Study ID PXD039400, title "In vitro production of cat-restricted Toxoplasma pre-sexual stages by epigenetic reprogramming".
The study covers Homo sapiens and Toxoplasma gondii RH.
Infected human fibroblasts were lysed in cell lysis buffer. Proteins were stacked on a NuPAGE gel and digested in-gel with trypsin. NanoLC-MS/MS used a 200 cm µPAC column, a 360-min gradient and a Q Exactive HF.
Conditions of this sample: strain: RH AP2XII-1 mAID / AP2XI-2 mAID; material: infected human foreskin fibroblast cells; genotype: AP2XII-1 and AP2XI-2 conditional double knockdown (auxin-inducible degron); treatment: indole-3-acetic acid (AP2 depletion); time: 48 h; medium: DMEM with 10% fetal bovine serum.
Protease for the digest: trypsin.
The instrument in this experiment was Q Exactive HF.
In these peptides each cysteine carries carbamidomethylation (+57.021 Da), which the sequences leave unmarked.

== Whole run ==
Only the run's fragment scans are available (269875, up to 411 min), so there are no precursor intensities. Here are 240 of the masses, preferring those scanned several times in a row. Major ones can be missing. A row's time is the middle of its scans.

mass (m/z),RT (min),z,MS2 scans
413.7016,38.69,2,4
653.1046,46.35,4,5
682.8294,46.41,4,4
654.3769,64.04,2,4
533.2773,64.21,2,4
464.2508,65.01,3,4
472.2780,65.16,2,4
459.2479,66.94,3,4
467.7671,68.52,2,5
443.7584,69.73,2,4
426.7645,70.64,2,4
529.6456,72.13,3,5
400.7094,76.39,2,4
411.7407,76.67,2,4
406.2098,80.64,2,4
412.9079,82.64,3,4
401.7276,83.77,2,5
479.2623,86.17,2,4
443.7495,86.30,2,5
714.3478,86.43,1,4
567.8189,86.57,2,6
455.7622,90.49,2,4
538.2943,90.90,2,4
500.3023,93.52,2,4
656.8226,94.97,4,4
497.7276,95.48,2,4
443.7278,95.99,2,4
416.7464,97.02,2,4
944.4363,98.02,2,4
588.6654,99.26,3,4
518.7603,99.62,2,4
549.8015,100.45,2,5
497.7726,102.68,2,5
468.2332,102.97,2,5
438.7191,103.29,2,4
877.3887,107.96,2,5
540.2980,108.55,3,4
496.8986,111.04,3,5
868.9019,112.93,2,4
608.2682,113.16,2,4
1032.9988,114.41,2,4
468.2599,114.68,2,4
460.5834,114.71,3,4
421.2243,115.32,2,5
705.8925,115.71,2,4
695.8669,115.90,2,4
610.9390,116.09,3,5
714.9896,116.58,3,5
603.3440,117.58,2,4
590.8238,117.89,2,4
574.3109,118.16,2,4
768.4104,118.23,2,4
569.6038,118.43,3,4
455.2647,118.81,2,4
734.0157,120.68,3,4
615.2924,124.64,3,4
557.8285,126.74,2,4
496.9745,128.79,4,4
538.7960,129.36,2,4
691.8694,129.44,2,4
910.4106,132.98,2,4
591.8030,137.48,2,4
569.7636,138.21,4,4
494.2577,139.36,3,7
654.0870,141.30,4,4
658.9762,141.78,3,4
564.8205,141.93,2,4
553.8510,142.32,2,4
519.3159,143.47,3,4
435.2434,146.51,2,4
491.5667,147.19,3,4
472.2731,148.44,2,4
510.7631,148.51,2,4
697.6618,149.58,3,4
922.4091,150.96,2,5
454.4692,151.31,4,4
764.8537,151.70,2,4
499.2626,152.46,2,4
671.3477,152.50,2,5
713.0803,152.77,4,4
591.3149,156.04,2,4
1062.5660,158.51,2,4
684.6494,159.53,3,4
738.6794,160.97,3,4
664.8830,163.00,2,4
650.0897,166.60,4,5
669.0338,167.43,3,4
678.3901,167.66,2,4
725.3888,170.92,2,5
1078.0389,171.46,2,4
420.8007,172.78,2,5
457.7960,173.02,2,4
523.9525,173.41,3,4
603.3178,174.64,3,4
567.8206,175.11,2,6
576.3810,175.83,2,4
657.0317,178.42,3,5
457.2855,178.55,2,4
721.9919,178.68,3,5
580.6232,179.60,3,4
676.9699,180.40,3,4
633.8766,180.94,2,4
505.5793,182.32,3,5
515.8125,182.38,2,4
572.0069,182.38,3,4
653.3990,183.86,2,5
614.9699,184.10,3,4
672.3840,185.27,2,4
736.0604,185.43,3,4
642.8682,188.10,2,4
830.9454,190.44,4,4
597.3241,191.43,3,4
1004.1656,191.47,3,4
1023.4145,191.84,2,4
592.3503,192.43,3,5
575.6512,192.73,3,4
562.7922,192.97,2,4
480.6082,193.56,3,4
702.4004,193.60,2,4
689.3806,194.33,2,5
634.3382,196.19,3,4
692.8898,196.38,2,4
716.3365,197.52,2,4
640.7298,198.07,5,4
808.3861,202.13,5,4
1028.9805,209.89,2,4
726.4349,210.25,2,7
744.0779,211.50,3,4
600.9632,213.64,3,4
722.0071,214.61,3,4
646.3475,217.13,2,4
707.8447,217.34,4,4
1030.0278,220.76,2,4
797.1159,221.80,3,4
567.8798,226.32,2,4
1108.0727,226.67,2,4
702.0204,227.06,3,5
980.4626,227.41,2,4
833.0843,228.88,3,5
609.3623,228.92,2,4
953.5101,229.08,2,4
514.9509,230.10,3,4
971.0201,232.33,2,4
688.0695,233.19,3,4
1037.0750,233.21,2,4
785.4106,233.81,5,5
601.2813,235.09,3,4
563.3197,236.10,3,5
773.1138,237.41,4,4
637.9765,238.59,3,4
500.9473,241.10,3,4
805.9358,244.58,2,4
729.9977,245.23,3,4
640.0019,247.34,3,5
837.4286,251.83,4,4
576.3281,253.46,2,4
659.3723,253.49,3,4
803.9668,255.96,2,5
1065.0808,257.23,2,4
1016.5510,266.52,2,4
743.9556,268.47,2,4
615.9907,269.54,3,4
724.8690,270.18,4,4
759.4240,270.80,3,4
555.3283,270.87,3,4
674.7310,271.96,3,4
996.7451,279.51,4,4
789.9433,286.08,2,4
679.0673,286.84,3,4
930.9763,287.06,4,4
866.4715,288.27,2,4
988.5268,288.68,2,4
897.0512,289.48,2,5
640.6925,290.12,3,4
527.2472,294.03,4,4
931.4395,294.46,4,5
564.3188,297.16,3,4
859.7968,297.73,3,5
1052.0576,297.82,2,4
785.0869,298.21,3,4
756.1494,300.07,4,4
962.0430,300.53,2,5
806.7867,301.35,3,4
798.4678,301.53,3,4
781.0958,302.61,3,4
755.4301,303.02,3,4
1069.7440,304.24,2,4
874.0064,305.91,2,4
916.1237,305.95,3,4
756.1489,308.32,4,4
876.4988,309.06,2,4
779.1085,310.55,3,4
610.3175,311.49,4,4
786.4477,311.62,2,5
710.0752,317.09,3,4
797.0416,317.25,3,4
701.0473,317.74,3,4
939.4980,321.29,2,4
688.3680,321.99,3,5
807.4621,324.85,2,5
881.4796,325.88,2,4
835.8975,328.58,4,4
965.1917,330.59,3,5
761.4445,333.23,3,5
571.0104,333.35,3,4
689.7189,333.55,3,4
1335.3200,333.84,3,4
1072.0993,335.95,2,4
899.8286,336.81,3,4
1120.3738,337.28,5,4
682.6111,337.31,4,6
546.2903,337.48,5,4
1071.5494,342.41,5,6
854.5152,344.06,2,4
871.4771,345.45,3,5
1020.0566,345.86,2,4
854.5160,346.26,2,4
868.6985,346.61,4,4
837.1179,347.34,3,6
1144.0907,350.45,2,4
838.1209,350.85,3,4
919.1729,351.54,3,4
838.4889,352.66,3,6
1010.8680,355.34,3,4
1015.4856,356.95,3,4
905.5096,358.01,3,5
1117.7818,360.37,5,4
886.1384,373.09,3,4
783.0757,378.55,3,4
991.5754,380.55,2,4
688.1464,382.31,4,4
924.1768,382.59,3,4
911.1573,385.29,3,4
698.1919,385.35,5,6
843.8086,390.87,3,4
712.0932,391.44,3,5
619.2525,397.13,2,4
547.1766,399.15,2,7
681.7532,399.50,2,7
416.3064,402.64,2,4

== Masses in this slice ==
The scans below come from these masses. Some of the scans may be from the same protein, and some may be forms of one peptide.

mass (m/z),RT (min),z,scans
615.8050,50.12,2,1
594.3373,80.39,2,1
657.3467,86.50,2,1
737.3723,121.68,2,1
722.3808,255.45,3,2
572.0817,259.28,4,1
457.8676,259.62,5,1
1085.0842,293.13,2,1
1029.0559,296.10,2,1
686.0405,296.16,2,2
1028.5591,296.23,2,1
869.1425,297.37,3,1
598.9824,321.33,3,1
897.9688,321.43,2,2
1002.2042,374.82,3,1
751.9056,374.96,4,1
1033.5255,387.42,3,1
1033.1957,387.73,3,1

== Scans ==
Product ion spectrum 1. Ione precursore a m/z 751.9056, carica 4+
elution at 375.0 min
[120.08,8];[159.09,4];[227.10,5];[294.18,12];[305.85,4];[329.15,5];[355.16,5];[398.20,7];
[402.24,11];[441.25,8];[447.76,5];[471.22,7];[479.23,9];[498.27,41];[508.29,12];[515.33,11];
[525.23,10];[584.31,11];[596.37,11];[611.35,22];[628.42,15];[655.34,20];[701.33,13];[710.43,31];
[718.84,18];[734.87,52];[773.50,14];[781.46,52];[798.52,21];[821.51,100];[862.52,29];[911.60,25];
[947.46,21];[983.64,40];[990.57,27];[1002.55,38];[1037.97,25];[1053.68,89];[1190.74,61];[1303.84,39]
Annotated peaks: 329.15 = internal-AQE | 355.16 = internal-DPAA | 402.24 = y3 | 471.22 = b5 | 515.33 = y4 | 525.23 = b6-17 | 628.42 = y5 | 655.34 = b7 | 798.52 = y7 | 821.51 = y16^2 | 911.60 = y8 | 1002.55 = y19^2 | 1053.68 = y10 | 1190.74 = y11 | 1303.84 = y12
Sequences that fit:
  AAAQEALASSTSCDPAAVLHAALGLLLVQR (very likely)
Source protein: E3 UFM1-protein ligase 1 homolog, related (BN1205_053080, V4ZCB3, Toxoplasma gondii)

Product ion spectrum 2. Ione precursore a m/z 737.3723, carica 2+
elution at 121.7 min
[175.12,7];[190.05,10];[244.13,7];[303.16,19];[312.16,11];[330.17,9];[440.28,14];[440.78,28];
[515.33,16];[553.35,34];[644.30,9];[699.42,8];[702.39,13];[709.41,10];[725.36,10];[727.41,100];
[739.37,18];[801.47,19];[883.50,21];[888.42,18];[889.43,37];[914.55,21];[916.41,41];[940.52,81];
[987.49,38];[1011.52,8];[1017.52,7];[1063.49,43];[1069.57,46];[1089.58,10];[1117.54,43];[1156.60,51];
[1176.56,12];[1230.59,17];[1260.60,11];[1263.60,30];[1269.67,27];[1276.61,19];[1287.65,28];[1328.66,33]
Annotated peaks: 175.12 = y1 | 644.30 = y5 | 916.41 = y8 | 1063.49 = y9 | 1176.56 = y10 | 1263.60 = y11
Sequences that fit:
  LPSLFGTNPEDQR (very likely)
Source protein: H(+)-exporting diphosphatase (BN1205_003120, B6KH90, Toxoplasma gondii)

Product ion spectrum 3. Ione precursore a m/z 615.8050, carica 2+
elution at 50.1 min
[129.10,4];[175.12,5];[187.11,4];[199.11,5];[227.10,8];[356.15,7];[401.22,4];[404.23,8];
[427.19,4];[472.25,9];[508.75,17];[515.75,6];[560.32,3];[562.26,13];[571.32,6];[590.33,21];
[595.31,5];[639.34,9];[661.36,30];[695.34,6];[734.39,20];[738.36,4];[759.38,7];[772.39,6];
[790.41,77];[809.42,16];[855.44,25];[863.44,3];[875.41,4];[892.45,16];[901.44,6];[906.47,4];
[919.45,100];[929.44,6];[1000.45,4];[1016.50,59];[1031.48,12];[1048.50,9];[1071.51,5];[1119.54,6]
Annotated peaks: 175.12 = y1 | 187.11 = a2 | 199.11 = internal-PE-28 | 227.10 = internal-PE | 356.15 = internal-PEE | 404.23 = y4 | 508.75 = y10^2 | 590.33 = y6 | 661.36 = y7 | 772.39 = y8-18 | 790.41 = y8 | 901.44 = y9-18 | 919.45 = y9 | 1016.50 = y10
Sequences that fit:
  DVPEEASVAASR (near certain)
Source protein: H(+)-exporting diphosphatase (BN1205_003120, B6KH90, Toxoplasma gondii)

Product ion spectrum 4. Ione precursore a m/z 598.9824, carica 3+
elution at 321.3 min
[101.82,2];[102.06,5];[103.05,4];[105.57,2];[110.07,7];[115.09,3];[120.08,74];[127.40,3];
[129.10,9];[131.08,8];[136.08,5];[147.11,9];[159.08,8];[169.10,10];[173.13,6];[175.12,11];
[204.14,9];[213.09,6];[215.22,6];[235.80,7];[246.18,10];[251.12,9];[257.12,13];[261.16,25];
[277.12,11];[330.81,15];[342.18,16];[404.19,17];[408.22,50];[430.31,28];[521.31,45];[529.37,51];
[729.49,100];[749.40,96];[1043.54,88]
Annotated peaks: 102.06 = E immonium | 115.09 = a2 | 120.08 = F immonium | 129.10 = y1-18 | 147.11 = y1 | 246.18 = y2 | 257.12 = b3 | 404.19 = b4 | 430.31 = y4 | 529.37 = y5 | 729.49 = y7
Sequences that fit:
  AANFQEEFESIVLAVK (very likely)
Source protein: E3 UFM1-protein ligase 1 homolog, related (BN1205_053080, V4ZCB3, Toxoplasma gondii)

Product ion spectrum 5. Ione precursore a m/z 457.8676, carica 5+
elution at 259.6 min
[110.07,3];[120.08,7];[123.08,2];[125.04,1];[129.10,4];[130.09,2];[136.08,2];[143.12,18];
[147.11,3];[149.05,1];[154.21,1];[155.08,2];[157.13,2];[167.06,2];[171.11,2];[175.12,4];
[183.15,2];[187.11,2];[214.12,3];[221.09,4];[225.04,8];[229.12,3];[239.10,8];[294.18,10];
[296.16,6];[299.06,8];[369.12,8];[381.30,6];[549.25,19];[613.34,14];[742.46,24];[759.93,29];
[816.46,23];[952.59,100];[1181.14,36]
Annotated peaks: 110.07 = H immonium | 120.08 = F immonium | 129.10 = y1-18 | 130.09 = y1-17 | 143.12 = a2 | 147.11 = y1 | 171.11 = b2 | 229.12 = internal-LD | 294.18 = y2 | 742.46 = y6 | 759.93 = y13^2 | 816.46 = y14^2 | 952.59 = y8
Sequences that fit:
  GLEALGILDDAKHPLVVHLFK (very likely)
Source protein: E3 UFM1-protein ligase 1 homolog, related (BN1205_053080, V4ZCB3, Toxoplasma gondii)

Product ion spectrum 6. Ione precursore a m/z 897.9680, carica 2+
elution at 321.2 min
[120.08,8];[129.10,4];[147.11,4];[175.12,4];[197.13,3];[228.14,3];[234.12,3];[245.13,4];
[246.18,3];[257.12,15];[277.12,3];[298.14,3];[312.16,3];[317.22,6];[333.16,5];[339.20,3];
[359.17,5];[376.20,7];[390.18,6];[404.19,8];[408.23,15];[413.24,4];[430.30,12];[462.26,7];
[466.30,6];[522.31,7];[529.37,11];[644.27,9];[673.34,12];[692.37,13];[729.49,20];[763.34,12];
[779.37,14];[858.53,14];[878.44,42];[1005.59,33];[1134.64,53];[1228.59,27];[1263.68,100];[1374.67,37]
The same neutral mass as scan 4, in a different charge state and at about the same time. Shared peaks include that scan's b3, b4, y1, y2, y4, y5 and y7.
Annotated peaks: 120.08 = F immonium | 129.10 = y1-18 | 147.11 = y1 | 246.18 = y2 | 257.12 = b3 | 317.22 = y3 | 333.16 = internal-ANF | 376.20 = a4 | 390.18 = internal-NFQ | 404.19 = b4 | 430.30 = y4 | 529.37 = y5 | 644.27 = b6-17 | 729.49 = y7 | 858.53 = y8 | 1005.59 = y9 | 1134.64 = y10 | 1263.68 = y11
Sequences that fit:
  AANFQEEFESIVLAVK (near certain)
Source protein: E3 UFM1-protein ligase 1 homolog, related (BN1205_053080, V4ZCB3, Toxoplasma gondii)

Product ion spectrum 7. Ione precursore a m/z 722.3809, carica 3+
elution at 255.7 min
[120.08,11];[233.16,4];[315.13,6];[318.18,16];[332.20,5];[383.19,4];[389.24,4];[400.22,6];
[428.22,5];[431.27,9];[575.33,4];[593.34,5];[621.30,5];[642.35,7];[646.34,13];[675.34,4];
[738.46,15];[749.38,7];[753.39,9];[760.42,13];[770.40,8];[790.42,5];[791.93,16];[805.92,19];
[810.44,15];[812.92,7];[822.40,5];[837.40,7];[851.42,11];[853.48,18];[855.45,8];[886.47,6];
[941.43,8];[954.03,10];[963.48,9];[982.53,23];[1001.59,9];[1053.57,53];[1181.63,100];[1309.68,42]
Annotated peaks: 315.13 = b4 | 400.22 = a5 | 428.22 = b5 | 646.34 = y12-18^2 | 738.46 = y6 | 812.92 = y15^2 | 853.48 = y7 | 982.53 = y8 | 1053.57 = y9 | 1181.63 = y11 | 1309.68 = y12
Sequences that fit:
  AGADLIDSLQGAAEDSHILLR (very likely)
Source protein: E3 UFM1-protein ligase 1 homolog, related (BN1205_053080, V4ZCB3, Toxoplasma gondii)

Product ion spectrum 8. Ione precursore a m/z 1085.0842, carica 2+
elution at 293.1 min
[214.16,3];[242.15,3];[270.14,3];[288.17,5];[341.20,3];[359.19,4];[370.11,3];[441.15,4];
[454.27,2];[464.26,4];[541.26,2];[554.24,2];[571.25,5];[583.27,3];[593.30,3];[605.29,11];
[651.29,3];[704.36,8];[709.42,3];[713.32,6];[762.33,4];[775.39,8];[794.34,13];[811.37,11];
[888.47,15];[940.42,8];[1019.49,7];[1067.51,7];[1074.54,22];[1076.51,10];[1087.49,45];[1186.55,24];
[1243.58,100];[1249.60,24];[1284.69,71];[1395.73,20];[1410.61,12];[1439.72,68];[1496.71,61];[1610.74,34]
Annotated peaks: 270.14 = b3-18 | 359.19 = b4 | 454.27 = b5-18 | 605.29 = y7 | 704.36 = y8 | 775.39 = y9 | 888.47 = y10 | 1074.54 = y11 | 1284.69 = y13 | 1395.73 = y14-17
Sequences that fit:
  SSLALADVQPLWLAVSGGEAGK (very likely)
Source protein: E3 UFM1-protein ligase 1 homolog, related (BN1205_053080, V4ZCB3, Toxoplasma gondii)

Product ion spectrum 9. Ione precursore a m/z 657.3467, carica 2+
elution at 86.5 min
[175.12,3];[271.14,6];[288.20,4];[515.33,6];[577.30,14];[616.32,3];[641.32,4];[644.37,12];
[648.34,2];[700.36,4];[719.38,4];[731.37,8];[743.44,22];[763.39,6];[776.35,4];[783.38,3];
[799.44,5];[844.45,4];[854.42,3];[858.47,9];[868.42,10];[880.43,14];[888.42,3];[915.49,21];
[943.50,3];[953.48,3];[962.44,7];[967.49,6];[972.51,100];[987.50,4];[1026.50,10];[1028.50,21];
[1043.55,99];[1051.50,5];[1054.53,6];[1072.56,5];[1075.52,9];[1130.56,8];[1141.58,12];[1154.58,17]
Annotated peaks: 175.12 = y1 | 271.14 = b3 | 288.20 = y2 | 515.33 = y4 | 577.30 = y11-18^2 | 644.37 = y5 | 648.34 = precursor-18^2 | 743.44 = y6 | 858.47 = y7 | 915.49 = y8 | 972.51 = y9 | 1026.50 = b11 | 1043.55 = y10 | 1154.58 = y11-17
Sequences that fit:
  AAQAGGDVENLLR (near certain)
Source protein: E3 UFM1-protein ligase 1 homolog, related (BN1205_053080, V4ZCB3, Toxoplasma gondii)

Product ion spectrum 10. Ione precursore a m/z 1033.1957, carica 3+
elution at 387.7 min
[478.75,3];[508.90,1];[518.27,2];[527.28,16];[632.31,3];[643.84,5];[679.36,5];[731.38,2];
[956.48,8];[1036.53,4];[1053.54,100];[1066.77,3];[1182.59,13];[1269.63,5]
Annotated peaks: 478.75 = y8^2 | 518.27 = y4 | 527.28 = y9^2 | 632.31 = y5 | 731.38 = y6 | 956.48 = y8 | 1036.53 = y9-17 | 1053.54 = y9 | 1182.59 = y10 | 1269.63 = y11
Sequences that fit:
  TSVGTLLDSLVEAAVAEATSEPPQVNTQNR (toss-up)
Source protein: E3 UFM1-protein ligase 1 homolog, related (BN1205_053080, V4ZCB3, Toxoplasma gondii), if the peptide is right

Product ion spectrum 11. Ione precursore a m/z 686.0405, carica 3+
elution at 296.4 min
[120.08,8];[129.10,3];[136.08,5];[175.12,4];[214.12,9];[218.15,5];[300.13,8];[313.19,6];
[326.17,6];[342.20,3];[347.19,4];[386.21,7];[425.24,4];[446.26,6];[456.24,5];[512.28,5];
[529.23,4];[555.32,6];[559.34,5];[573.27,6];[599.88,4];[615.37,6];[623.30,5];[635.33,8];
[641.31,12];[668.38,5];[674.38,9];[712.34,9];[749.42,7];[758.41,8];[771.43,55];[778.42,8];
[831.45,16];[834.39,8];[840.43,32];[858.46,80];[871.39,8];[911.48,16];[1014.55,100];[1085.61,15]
Annotated peaks: 129.10 = y1-18 | 214.12 = b2 | 218.15 = y2 | 313.19 = b3 | 326.17 = internal-PDI | 342.20 = internal-VIE | 347.19 = y3 | 386.21 = y7^2 | 425.24 = internal-PDIV | 446.26 = y4 | 456.24 = internal-NVIE | 555.32 = b5 | 559.34 = y5 | 674.38 = y6 | 771.43 = y7 | 840.43 = b8-18 | 858.46 = y8 | 911.48 = b9-18 | 1014.55 = y10
Sequences that fit:
  VNVIEMATALGVSPDIVEAK (near certain)
Source protein: E3 UFM1-protein ligase 1 homolog, related (BN1205_053080, V4ZCB3, Toxoplasma gondii)

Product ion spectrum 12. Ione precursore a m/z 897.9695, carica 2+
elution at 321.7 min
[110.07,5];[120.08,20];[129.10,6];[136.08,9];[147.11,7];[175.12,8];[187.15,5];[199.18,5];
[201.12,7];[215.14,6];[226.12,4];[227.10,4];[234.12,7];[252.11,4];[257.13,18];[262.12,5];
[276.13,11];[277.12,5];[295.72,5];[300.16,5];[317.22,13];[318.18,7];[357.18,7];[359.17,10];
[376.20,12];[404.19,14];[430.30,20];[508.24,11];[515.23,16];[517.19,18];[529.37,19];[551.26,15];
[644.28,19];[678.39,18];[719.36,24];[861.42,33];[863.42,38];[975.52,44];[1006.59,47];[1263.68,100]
Same neutral mass as scan 4, in a different charge state and at about the same time. The peaks in common include scan 4's b3, b4, y1, y4 and y5.
Annotated peaks: 120.08 = F immonium | 129.10 = y1-18 | 147.11 = y1 | 257.13 = b3 | 317.22 = y3 | 376.20 = a4 | 404.19 = b4 | 430.30 = y4 | 515.23 = b5-17 | 529.37 = y5 | 1263.68 = y11
Sequences that fit:
  AANFQEEFESIVLAVK (very likely)
Source protein: E3 UFM1-protein ligase 1 homolog, related (BN1205_053080, V4ZCB3, Toxoplasma gondii)

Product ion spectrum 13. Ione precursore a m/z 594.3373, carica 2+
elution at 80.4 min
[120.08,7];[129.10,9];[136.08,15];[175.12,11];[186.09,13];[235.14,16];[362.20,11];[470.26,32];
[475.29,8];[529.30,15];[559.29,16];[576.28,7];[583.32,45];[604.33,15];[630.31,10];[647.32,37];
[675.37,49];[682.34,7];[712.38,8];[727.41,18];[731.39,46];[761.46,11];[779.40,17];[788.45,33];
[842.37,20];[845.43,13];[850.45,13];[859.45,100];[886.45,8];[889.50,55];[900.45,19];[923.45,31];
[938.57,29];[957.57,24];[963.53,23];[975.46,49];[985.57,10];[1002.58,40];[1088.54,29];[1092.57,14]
Annotated peaks: 129.10 = y1-18 | 186.09 = b2 | 362.20 = y3 | 475.29 = y4 | 604.33 = y5 | 675.37 = y6 | 788.45 = y7 | 889.50 = y8 | 1002.58 = y9
Sequences that fit:
  GQLTIAELSQK (near certain)
Source protein: E3 UFM1-protein ligase 1 homolog, related (BN1205_053080, V4ZCB3, Toxoplasma gondii)

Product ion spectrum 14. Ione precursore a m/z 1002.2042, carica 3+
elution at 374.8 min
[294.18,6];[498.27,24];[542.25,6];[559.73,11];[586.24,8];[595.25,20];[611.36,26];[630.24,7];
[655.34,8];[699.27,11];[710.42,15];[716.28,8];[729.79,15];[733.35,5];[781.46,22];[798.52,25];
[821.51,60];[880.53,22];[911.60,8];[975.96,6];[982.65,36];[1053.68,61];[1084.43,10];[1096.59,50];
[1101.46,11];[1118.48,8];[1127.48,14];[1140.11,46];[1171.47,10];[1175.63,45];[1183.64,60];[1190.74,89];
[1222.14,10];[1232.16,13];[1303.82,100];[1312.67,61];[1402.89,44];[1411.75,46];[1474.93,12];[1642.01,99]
The same neutral mass as scan 1, at another charge and at about the same time. Shared peaks include scan 1's b7, y7, y8, y10, y11, y12 and y16^2.
Annotated peaks: 542.25 = b6 | 655.34 = b7 | 798.52 = y7 | 821.51 = y16^2 | 911.60 = y8 | 982.65 = y9 | 1053.68 = y10 | 1096.59 = y21^2 | 1140.11 = y22^2 | 1175.63 = y23^2 | 1190.74 = y11 | 1232.16 = y24^2 | 1303.82 = y12 | 1402.89 = y13 | 1642.01 = y16
Sequences that fit:
  AAAQEALASSTSCDPAAVLHAALGLLLVQR (very likely)
Source protein: E3 UFM1-protein ligase 1 homolog, related (BN1205_053080, V4ZCB3, Toxoplasma gondii)

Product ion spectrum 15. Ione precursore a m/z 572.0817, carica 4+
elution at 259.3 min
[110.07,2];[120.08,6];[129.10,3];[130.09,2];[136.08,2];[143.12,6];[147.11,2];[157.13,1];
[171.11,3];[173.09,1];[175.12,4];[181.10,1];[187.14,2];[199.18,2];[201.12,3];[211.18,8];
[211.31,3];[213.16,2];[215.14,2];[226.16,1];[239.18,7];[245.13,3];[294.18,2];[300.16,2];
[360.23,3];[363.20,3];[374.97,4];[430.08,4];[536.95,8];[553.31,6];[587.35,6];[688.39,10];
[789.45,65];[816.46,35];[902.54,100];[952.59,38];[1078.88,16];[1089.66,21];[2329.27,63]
The same neutral mass as scan 5, at another charge and at about the same time. The peaks in common include scan 5's b2, y1, y2, y8 and y14^2.
Annotated peaks: 110.07 = H immonium | 120.08 = F immonium | 129.10 = y1-18 | 130.09 = y1-17 | 143.12 = a2 | 147.11 = y1 | 171.11 = b2 | 294.18 = y2 | 300.16 = b3 | 816.46 = y14^2 | 952.59 = y8 | 1089.66 = y9
Sequences that fit:
  GLEALGILDDAKHPLVVHLFK (very likely)
Source protein: E3 UFM1-protein ligase 1 homolog, related (BN1205_053080, V4ZCB3, Toxoplasma gondii)

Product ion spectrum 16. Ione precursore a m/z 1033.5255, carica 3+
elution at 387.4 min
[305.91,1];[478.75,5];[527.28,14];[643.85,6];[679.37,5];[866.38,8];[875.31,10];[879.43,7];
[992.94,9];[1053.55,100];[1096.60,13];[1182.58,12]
Annotated peaks: 478.75 = y8^2 | 527.28 = y9^2 | 1053.55 = y9 | 1182.58 = y10
Sequences that fit:
  TSVGTLLDSLVEAAVAEATSEPPQVNTQNR with an M+1 precursor (toss-up)
Source protein: E3 UFM1-protein ligase 1 homolog, related (BN1205_053080, V4ZCB3, Toxoplasma gondii), if the peptide is right

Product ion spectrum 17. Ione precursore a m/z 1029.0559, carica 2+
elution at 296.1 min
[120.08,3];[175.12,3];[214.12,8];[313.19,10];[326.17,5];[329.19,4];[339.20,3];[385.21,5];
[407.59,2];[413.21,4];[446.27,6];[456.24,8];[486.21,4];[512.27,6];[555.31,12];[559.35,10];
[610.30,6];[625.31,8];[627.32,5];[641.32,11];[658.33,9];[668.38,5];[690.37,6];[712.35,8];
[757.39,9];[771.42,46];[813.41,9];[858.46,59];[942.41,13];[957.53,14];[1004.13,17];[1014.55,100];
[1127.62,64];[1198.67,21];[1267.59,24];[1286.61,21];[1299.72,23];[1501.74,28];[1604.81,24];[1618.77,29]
Annotated peaks: 214.12 = b2 | 313.19 = b3 | 326.17 = internal-PDI | 329.19 = y3-18 | 413.21 = internal-SPDI | 446.27 = y4 | 456.24 = internal-NVIE | 555.31 = b5 | 559.35 = y5 | 757.39 = b7 | 771.42 = y7 | 858.46 = b8 | 957.53 = y9 | 1014.55 = y10 | 1127.62 = y11 | 1198.67 = b12 | 1299.72 = y13
Sequences that fit:
  VNVIEMATALGVSPDIVEAK with an M+1 precursor (near certain)
Source protein: E3 UFM1-protein ligase 1 homolog, related (BN1205_053080, V4ZCB3, Toxoplasma gondii)

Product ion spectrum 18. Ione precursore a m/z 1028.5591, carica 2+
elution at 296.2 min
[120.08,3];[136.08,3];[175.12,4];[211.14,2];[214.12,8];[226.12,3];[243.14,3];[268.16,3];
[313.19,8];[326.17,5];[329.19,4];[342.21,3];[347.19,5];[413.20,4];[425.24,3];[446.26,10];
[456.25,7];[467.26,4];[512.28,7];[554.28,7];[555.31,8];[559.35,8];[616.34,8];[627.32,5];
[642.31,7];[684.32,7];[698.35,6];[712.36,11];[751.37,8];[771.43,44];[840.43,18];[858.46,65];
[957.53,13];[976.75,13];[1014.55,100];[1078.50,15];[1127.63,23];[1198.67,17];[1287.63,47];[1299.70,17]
The same neutral mass as scan 11, in a different charge state and at about the same time. The peaks in common include scan 11's b2, b3, b5, y3, y4, y7, y8 and y10.
Annotated peaks: 214.12 = b2 | 243.14 = internal-IE | 313.19 = b3 | 326.17 = internal-PDI | 329.19 = y3-18 | 347.19 = y3 | 413.20 = internal-SPDI | 446.26 = y4 | 555.31 = b5 | 771.43 = y7 | 840.43 = b8-18 | 858.46 = y8 | 957.53 = y9 | 1014.55 = y10 | 1127.63 = y11
Sequences that fit:
  VNVIEMATALGVSPDIVEAK (near certain)
Source protein: E3 UFM1-protein ligase 1 homolog, related (BN1205_053080, V4ZCB3, Toxoplasma gondii)

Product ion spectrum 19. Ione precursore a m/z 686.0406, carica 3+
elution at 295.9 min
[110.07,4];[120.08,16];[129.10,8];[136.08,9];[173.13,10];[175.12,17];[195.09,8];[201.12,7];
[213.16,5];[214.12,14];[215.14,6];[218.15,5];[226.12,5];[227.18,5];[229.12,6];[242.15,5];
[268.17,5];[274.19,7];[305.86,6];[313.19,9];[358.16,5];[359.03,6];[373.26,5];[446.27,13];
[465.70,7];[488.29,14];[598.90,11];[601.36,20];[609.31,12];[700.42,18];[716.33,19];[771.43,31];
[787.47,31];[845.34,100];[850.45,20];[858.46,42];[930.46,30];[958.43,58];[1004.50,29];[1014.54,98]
Same precursor as scan 11. Shared peaks include that scan's b2, b3, y2, y4, y7, y8 and y10.
Annotated peaks: 129.10 = y1-18 | 201.12 = y2-17 | 214.12 = b2 | 218.15 = y2 | 242.15 = internal-ALG | 313.19 = b3 | 446.27 = y4 | 771.43 = y7 | 858.46 = y8 | 1014.54 = y10
Sequences that fit:
  VNVIEMATALGVSPDIVEAK (very likely)
Source protein: E3 UFM1-protein ligase 1 homolog, related (BN1205_053080, V4ZCB3, Toxoplasma gondii)

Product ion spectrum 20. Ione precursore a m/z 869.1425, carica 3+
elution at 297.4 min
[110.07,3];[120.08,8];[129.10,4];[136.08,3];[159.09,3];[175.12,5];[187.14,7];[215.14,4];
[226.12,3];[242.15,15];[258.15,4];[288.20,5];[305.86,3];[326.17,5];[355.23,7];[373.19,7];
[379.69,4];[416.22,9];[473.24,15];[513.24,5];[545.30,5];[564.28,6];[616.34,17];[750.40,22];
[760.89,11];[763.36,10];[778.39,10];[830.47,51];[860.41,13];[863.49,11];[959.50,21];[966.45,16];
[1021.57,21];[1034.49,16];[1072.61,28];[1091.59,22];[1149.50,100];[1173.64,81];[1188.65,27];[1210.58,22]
Annotated peaks: 120.08 = F immonium | 175.12 = y1 | 242.15 = b2 | 288.20 = y2 | 355.23 = b3 | 545.30 = y4 | 616.34 = y5 | 830.47 = y7 | 959.50 = y8 | 1072.61 = y9 | 1173.64 = y10
Sequences that fit:
  IQLVTTTN(+0.98)GKEFVTLETLAQEIR (very likely)
Source protein: E3 UFM1-protein ligase 1 homolog, related (BN1205_053080, V4ZCB3, Toxoplasma gondii)

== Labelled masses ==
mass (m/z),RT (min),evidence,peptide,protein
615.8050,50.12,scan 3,DVPEEASVAASR,H(+)-exporting diphosphatase (B6KH90)
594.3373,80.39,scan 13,GQLTIAELSQK,"E3 UFM1-protein ligase 1 homolog, related (V4ZCB3)"
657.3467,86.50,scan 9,AAQAGGDVENLLR,"E3 UFM1-protein ligase 1 homolog, related (V4ZCB3)"
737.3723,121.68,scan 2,LPSLFGTNPEDQR,H(+)-exporting diphosphatase (B6KH90)
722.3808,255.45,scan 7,AGADLIDSLQGAAEDSHILLR,"E3 UFM1-protein ligase 1 homolog, related (V4ZCB3)"
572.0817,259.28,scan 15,GLEALGILDDAKHPLVVHLFK,"E3 UFM1-protein ligase 1 homolog, related (V4ZCB3)"
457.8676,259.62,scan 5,GLEALGILDDAKHPLVVHLFK,"E3 UFM1-protein ligase 1 homolog, related (V4ZCB3)"
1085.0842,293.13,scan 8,SSLALADVQPLWLAVSGGEAGK,"E3 UFM1-protein ligase 1 homolog, related (V4ZCB3)"
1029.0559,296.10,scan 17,VNVIEMATALGVSPDIVEAK with an M+1 precursor,"E3 UFM1-protein ligase 1 homolog, related (V4ZCB3)"
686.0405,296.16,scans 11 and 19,VNVIEMATALGVSPDIVEAK,"E3 UFM1-protein ligase 1 homolog, related (V4ZCB3)"
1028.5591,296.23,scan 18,VNVIEMATALGVSPDIVEAK,"E3 UFM1-protein ligase 1 homolog, related (V4ZCB3)"
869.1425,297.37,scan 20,IQLVTTTN(+0.98)GKEFVTLETLAQEIR,"E3 UFM1-protein ligase 1 homolog, related (V4ZCB3)"
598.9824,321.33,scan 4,AANFQEEFESIVLAVK,"E3 UFM1-protein ligase 1 homolog, related (V4ZCB3)"
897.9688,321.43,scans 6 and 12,AANFQEEFESIVLAVK,"E3 UFM1-protein ligase 1 homolog, related (V4ZCB3)"
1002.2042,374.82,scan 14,AAAQEALASSTSCDPAAVLHAALGLLLVQR,"E3 UFM1-protein ligase 1 homolog, related (V4ZCB3)"
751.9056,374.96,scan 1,AAAQEALASSTSCDPAAVLHAALGLLLVQR,"E3 UFM1-protein ligase 1 homolog, related (V4ZCB3)"
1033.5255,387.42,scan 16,TSVGTLLDSLVEAAVAEATSEPPQVNTQNR with an M+1 precursor (uncertain),"E3 UFM1-protein ligase 1 homolog, related (V4ZCB3), if the peptide is right"
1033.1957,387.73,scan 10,TSVGTLLDSLVEAAVAEATSEPPQVNTQNR (uncertain),"E3 UFM1-protein ligase 1 homolog, related (V4ZCB3), if the peptide is right"

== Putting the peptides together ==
- Scans 1, 4, 5, 6, 7, 8, 9, 11, 12, 13, 14, 15, 17, 18, 19 and 20: 9 peptides of E3 UFM1-protein ligase 1 homolog, related (BN1205_053080, V4ZCB3, Toxoplasma gondii). These scans cover residues 41-63, 73-92, 131-141, 521-557, 594-606, 615-635, 651-680 and 717-738 of its 774 residues. Scans 10 and 16 may belong here too.
- Scans 2 and 3: 2 peptides of H(+)-exporting diphosphatase (BN1205_003120, B6KH90, Toxoplasma gondii). These scans cover residues 57-68 and 253-265 of its 816 residues.